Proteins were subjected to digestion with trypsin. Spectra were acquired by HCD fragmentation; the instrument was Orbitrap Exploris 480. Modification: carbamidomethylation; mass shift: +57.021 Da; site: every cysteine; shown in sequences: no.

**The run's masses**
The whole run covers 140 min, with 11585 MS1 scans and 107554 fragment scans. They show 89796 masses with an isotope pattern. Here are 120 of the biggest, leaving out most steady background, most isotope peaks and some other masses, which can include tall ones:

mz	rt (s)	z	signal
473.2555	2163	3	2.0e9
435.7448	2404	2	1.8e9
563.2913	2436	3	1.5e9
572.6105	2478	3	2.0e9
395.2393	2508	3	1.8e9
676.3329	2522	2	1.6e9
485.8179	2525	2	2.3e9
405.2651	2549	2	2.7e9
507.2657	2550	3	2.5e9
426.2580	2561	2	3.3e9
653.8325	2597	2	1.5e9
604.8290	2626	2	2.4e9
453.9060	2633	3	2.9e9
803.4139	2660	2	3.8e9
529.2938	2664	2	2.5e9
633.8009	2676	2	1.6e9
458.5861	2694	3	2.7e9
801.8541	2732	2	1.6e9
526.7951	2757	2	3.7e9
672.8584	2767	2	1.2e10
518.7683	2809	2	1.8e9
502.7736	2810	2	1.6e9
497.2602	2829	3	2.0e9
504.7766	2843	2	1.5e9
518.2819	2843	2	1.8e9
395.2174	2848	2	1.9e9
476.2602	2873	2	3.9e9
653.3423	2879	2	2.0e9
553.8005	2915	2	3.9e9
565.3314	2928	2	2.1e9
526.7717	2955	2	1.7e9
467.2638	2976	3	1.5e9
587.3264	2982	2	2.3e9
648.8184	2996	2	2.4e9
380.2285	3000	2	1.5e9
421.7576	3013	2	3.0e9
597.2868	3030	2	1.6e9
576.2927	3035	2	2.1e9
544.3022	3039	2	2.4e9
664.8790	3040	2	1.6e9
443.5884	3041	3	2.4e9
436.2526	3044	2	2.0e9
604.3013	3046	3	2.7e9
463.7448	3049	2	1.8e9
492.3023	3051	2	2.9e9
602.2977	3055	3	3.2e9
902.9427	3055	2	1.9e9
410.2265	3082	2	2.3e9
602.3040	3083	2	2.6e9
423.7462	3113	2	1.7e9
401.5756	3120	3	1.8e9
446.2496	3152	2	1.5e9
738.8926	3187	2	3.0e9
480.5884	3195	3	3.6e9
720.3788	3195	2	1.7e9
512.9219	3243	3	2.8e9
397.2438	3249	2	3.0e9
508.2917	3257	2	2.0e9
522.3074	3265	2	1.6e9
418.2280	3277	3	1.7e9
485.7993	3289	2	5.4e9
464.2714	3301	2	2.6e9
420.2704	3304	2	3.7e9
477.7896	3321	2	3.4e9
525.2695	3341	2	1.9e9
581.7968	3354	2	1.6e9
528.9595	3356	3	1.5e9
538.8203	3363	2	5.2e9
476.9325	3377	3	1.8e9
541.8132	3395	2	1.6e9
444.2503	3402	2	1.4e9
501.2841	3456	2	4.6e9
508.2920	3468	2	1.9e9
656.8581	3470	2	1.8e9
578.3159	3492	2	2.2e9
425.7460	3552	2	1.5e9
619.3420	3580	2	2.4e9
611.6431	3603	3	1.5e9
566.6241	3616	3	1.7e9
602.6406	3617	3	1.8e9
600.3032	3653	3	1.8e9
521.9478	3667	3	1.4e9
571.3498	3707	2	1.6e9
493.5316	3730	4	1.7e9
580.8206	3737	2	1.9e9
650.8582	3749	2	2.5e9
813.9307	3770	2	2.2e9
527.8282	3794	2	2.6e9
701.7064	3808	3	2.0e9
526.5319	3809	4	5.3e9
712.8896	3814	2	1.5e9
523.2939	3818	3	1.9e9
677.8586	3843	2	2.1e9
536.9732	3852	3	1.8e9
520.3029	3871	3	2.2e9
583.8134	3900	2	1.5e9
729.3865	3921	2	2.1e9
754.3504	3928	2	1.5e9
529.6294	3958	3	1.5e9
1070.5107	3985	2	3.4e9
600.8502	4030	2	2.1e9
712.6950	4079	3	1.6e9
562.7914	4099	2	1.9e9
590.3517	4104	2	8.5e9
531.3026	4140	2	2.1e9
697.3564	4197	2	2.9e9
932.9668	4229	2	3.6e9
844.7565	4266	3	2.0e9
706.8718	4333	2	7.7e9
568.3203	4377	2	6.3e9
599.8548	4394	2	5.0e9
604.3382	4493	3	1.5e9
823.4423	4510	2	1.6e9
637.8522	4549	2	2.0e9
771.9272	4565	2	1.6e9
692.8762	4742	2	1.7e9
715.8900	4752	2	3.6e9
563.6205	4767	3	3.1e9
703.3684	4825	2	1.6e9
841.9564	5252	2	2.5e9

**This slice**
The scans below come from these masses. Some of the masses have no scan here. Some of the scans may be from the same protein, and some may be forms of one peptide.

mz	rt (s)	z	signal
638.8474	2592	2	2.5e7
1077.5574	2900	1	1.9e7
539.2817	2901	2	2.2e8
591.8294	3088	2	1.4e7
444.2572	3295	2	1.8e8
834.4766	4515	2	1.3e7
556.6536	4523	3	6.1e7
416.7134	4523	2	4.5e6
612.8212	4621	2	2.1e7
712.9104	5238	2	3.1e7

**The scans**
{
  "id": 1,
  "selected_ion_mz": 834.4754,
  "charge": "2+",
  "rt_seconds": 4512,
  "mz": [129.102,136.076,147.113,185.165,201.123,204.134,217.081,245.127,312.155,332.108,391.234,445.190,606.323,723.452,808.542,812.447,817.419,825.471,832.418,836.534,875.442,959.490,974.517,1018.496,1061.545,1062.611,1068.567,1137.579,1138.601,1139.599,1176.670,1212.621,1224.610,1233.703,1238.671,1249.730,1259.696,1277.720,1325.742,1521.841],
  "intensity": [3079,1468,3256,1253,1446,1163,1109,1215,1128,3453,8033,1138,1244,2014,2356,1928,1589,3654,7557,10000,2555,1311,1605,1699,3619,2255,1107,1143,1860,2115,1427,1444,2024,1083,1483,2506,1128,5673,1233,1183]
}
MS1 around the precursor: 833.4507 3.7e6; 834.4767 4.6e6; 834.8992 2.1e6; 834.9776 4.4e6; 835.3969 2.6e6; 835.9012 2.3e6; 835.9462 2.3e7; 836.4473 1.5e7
Candidates, best first:
1. SRVPVLAIPENTPFK - 99%
Fragment matches: 129.102 [y1-H2O]; 147.113 [y1]; 245.127 [PF internal]; 391.234 [y3]; 606.323 [y5]; 723.452 [b7]; 808.542 [a8]; 825.471 [precursor-H2O(2+)]; 832.418 [y7]; 836.534 [b8]; 1176.670 [b11]; 1249.730 [a12]; 1277.720 [b12]; 1325.742 [y12]; 1521.841 [b14]

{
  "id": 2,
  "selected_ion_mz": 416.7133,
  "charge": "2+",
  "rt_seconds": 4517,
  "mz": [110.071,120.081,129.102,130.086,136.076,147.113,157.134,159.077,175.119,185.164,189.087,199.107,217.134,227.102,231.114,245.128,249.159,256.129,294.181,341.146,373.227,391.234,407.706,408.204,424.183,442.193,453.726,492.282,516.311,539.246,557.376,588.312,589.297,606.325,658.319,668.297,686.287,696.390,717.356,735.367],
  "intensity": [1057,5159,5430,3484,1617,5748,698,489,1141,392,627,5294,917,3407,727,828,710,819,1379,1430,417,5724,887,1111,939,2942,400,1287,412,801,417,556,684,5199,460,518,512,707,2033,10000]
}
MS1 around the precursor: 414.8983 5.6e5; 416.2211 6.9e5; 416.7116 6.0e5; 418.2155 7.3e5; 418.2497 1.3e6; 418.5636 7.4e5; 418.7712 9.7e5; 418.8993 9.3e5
Relative to scan 1, the neutral mass is about 835.52 Da lighter. The peaks in common include scan 1's y1, y3 and y5. Shifted by that mass: that scan's b11 to 341.146 (b3 here), b12 to 442.193 (b4 here).
Candidates, best first:
1. PENTPFK - 99%
Fragment matches: 120.081 [imm. F]; 129.102 [y1-H2O]; 130.086 [y1-NH3]; 147.113 [y1]; 199.107 [a2]; 217.134 [PF-CO internal]; 227.102 [b2]; 245.128 [PF internal]; 294.181 [y2]; 341.146 [b3]; 391.234 [y3]; 407.706 [precursor-H2O(2+)]; 408.204 [precursor-NH3(2+)]; 424.183 [b4-H2O]; 442.193 [b4]; 492.282 [y4]; 539.246 [b5]; 588.312 [y5-H2O]; 589.297 [y5-NH3]; 606.325 [y5]; 717.356 [y6-H2O]; 735.367 [y6]

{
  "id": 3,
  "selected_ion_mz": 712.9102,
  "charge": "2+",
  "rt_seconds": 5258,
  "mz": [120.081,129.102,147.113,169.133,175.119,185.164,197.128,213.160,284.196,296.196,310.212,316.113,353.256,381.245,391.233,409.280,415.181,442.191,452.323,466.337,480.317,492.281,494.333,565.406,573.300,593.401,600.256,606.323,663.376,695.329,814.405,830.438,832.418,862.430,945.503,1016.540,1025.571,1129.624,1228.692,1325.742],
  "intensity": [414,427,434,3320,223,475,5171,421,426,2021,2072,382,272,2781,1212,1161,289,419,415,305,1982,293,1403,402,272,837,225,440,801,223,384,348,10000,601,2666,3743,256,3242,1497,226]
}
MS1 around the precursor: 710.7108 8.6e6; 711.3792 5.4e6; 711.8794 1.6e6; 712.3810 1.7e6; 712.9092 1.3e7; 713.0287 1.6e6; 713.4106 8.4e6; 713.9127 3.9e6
Compared with scan 1, the neutral mass is about 243.13 Da lighter. The peaks in common include scan 1's y1, y3, y5, y7 and y12. Shifted by that mass: that scan's b7 to 480.317 (b5 here), b8 to 593.401 (b6 here).
Candidates, best first:
1. VPVLAIPENTPFK - 99%
Fragment matches: 120.081 [imm. F]; 129.102 [y1-H2O]; 147.113 [y1]; 169.133 [a2]; 185.164 [VL-CO internal]; 197.128 [b2]; 213.160 [VL internal]; 284.196 [VLA internal]; 296.196 [b3]; 310.212 [PVL internal]; 391.233 [y3]; 409.280 [b4]; 442.191 [PENT internal]; 452.323 [a5]; 480.317 [b5]; 492.281 [y4]; 494.333 [PVLAI internal]; 565.406 [a6]; 593.401 [b6]; 606.323 [y5]; 663.376 [y12(2+)]; 814.405 [y7-H2O]; 832.418 [y7]; 945.503 [y8]; 1016.540 [y9]; 1129.624 [y10]; 1228.692 [y11]; 1325.742 [y12]

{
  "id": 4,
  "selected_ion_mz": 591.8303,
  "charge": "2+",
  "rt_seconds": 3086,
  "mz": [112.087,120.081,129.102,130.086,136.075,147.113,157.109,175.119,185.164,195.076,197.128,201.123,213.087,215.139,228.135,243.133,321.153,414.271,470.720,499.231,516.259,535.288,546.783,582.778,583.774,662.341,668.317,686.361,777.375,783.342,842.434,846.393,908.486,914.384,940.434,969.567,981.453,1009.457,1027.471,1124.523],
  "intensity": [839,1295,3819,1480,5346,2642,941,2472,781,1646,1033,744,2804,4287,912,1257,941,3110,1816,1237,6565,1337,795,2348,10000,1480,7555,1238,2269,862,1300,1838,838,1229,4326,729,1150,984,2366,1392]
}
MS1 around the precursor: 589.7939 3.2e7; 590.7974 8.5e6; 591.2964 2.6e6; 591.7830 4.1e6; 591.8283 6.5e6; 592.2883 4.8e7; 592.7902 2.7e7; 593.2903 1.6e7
Candidates, best first:
1. LGGIKEYFQK - 99%
Fragment matches: 120.081 [imm. F]; 129.102 [y1-H2O]; 130.086 [y1-NH3]; 136.075 [imm. Y]; 147.113 [y1]; 228.135 [b3]; 535.288 [y9(2+)]; 842.434 [y6]; 908.486 [b8]
Another precursor seems to contribute: RLMDIGCYR, charge 2, m/z 592.29; its peaks: 175.119 [y1]; 516.259 [b4]; 668.317 [y5]; 686.361 [b6]; 783.342 [y6]; 846.393 [b7]; 914.384 [y7]; 1009.457 [b8]; 1027.471 [y8]

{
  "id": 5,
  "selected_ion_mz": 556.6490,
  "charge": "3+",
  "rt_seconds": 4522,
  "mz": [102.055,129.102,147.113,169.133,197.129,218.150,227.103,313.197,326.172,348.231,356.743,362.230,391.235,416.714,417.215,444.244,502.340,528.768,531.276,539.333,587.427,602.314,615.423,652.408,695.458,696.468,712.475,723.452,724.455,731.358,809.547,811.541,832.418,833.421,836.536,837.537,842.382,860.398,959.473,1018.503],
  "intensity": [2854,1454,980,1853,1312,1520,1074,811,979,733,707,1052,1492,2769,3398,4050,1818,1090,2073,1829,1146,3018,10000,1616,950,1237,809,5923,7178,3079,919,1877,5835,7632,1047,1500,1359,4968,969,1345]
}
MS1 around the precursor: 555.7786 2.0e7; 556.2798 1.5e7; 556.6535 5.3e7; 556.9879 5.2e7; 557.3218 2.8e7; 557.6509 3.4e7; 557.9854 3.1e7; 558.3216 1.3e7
Same neutral mass as scan 1, at another charge and at about the same time. The peaks in common include that scan's b7, b8, y1, y3 and y7.
Candidates, best first:
1. SRVPVLAIPENTPFK - 90%
Fragment matches: 102.055 [imm. E]; 129.102 [y1-H2O]; 147.113 [y1]; 362.230 [b7(2+)]; 391.235 [y3]; 416.714 [y7(2+)]; 539.333 [b5]; 695.458 [a7]; 723.452 [b7]; 832.418 [y7]; 836.536 [b8]

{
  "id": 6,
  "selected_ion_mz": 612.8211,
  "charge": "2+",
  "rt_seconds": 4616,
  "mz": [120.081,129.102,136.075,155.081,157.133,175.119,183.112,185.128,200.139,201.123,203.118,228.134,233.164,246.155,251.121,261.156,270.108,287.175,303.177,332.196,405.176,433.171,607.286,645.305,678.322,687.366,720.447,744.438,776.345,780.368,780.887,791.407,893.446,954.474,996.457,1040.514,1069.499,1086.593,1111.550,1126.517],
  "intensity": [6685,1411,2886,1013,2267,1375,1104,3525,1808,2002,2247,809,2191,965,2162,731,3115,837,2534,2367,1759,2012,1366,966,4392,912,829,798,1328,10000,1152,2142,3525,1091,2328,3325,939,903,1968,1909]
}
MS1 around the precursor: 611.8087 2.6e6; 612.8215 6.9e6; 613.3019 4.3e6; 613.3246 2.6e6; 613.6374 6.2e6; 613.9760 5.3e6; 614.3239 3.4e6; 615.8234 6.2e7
Candidates, best first:
1. IAFITNFDQR - 90%
2. IAFLTNFDQR - 10%
Fragment matches under the best match: 120.081 [imm. F]; 157.133 [a2]; 175.119 [y1]; 185.128 [b2]; 303.177 [y2]; 332.196 [b3]; 780.368 [y6]; 893.446 [y7]; 1040.514 [y8]; 1111.550 [y9]

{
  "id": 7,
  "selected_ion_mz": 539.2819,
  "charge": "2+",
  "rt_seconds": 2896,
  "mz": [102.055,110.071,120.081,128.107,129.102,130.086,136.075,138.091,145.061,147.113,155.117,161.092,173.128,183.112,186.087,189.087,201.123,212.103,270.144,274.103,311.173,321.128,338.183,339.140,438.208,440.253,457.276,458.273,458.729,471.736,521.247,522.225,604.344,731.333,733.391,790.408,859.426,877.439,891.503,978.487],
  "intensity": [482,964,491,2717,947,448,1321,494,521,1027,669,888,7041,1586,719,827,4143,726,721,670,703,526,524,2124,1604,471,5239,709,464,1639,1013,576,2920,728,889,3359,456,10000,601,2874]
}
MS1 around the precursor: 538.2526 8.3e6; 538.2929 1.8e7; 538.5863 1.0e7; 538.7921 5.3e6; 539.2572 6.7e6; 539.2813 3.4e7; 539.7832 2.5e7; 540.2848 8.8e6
Candidates, best first:
1. VTSGEFPNVK - 99%
Fragment matches: 102.055 [imm. E]; 120.081 [imm. F]; 129.102 [y1-H2O]; 130.086 [y1-NH3]; 145.061 [SG internal]; 147.113 [y1]; 161.092 [TS-CO internal]; 173.128 [a2]; 183.112 [b2-H2O]; 189.087 [TS internal]; 201.123 [b2]; 212.103 [PN internal]; 270.144 [b3-H2O]; 274.103 [SGE internal]; 311.173 [PNV internal]; 440.253 [y4-NH3]; 457.276 [y4]; 604.344 [y5]; 733.391 [y6]; 790.408 [y7]; 859.426 [y8-H2O]; 877.439 [y8]; 978.487 [y9]

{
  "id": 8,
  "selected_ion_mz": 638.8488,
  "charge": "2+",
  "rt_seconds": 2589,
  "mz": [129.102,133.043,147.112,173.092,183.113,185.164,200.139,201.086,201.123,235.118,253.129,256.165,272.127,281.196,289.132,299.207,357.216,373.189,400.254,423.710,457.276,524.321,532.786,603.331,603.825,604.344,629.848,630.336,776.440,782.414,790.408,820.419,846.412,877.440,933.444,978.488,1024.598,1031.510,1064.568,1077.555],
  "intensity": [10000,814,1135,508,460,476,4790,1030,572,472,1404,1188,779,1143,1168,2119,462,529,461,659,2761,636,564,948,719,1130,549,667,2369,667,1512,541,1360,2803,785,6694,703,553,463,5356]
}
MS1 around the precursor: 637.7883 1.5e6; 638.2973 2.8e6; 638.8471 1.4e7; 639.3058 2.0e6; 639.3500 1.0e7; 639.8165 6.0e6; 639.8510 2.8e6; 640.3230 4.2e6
Against scan 7, the neutral mass is about 199.13 Da heavier. Recurring here: scan 7's y1, y4, y5, y7, y8 and y9. Moved by the same mass: scan 7's b2 to 400.254 (b4 here).
Candidates, best first:
1. AKVTSGEFPNVK - 99%
Fragment matches: 129.102 [y1-H2O]; 147.112 [y1]; 183.113 [b2-NH3]; 200.139 [b2]; 201.123 [VT internal]; 281.196 [b3-H2O]; 299.207 [b3]; 400.254 [b4]; 457.276 [y4]; 603.331 [y11(2+)]; 604.344 [y5]; 629.848 [precursor-H2O(2+)]; 630.336 [precursor-NH3(2+)]; 790.408 [y7]; 820.419 [b8]; 877.440 [y8]; 978.488 [y9]; 1031.510 [b10]; 1077.555 [y10]

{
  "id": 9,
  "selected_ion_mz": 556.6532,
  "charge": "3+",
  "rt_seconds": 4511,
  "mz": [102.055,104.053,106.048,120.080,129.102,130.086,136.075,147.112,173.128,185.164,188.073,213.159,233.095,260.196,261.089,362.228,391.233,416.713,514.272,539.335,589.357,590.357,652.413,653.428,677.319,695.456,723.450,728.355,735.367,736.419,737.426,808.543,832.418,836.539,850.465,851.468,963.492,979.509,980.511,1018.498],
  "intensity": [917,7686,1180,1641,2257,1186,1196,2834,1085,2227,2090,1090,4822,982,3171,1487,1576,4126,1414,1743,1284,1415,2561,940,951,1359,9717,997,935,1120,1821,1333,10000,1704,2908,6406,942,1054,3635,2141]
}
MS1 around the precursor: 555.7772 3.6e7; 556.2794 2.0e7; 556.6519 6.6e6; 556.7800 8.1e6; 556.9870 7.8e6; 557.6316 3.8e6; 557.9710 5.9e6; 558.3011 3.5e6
The same neutral mass as scan 1, in a different charge state and at about the same time. The peaks in common include scan 1's b7, b8, y1, y3 and y7.
Candidates, best first:
1. SRVPVLAIPENTPFK - 99%
Fragment matches: 102.055 [imm. E]; 120.080 [imm. F]; 129.102 [y1-H2O]; 130.086 [y1-NH3]; 147.112 [y1]; 185.164 [VL-CO internal]; 213.159 [VL internal]; 362.228 [b7(2+)]; 391.233 [y3]; 416.713 [y7(2+)]; 652.413 [b6]; 695.456 [a7]; 723.450 [b7]; 735.367 [y6]; 808.543 [a8]; 832.418 [y7]; 836.539 [b8]
Another precursor seems to contribute: MENFSELIK, charge 2, m/z 555.78; its peaks: 260.196 [y2]; 261.089 [b2]; 589.357 [y5]; 736.419 [y6]; 850.465 [y7]; 979.509 [y8]

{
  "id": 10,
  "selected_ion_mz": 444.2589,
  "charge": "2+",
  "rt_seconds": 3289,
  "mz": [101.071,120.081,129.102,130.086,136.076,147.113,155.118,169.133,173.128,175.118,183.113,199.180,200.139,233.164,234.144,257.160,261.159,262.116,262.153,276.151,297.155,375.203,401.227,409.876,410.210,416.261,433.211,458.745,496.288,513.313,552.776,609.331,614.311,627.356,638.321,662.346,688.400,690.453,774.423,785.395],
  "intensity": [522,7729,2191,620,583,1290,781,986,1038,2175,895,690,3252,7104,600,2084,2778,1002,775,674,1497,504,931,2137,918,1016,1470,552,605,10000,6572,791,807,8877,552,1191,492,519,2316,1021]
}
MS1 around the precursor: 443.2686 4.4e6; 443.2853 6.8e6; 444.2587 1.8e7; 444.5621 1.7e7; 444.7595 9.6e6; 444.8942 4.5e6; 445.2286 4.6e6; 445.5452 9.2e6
Candidates, best first:
1. LFNPGIAR - 99%
Fragment matches: 120.081 [imm. F]; 175.118 [y1]; 233.164 [a2]; 257.160 [y5(2+)]; 261.159 [b2]; 262.116 [FN internal]; 375.203 [b3]; 416.261 [y4]; 496.288 [y5-NH3]; 513.313 [y5]; 627.356 [y6]; 774.423 [y7]

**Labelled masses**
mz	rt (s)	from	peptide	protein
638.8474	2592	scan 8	AKVTSGEFPNVK	Universal stress protein UspE (A0A6N2VXF6)
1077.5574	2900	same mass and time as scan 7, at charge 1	VTSGEFPNVK	Universal stress protein UspE (A0A6N2VXF6)
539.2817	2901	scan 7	VTSGEFPNVK	Universal stress protein UspE (A0A6N2VXF6)
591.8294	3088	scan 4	LGGIKEYFQK	Universal stress protein UspE (A0A6N2VXF6)
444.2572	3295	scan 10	LFNPGIAR	Universal stress protein UspE (A0A6N2VXF6)
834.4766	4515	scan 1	SRVPVLAIPENTPFK	Universal stress protein UspE (A0A6N2VXF6)
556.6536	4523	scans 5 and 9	SRVPVLAIPENTPFK	Universal stress protein UspE (A0A6N2VXF6)
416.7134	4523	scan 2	PENTPFK	Universal stress protein UspE (A0A6N2VXF6)
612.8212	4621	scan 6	IAFITNFDQR	Universal stress protein UspE (A0A6N2VXF6)
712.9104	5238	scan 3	VPVLAIPENTPFK	Universal stress protein UspE (A0A6N2VXF6)

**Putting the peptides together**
- Scans 1, 2, 3, 4, 5, 6, 7, 8, 9 and 10: 8 peptides of Universal stress protein UspE (BILFYP9_02972, A0A6N2VXF6, Bacteroides intestinalis). These scans cover residues 166-177, 229-243, 251-260, 296-305 and 351-358 of its 376 residues.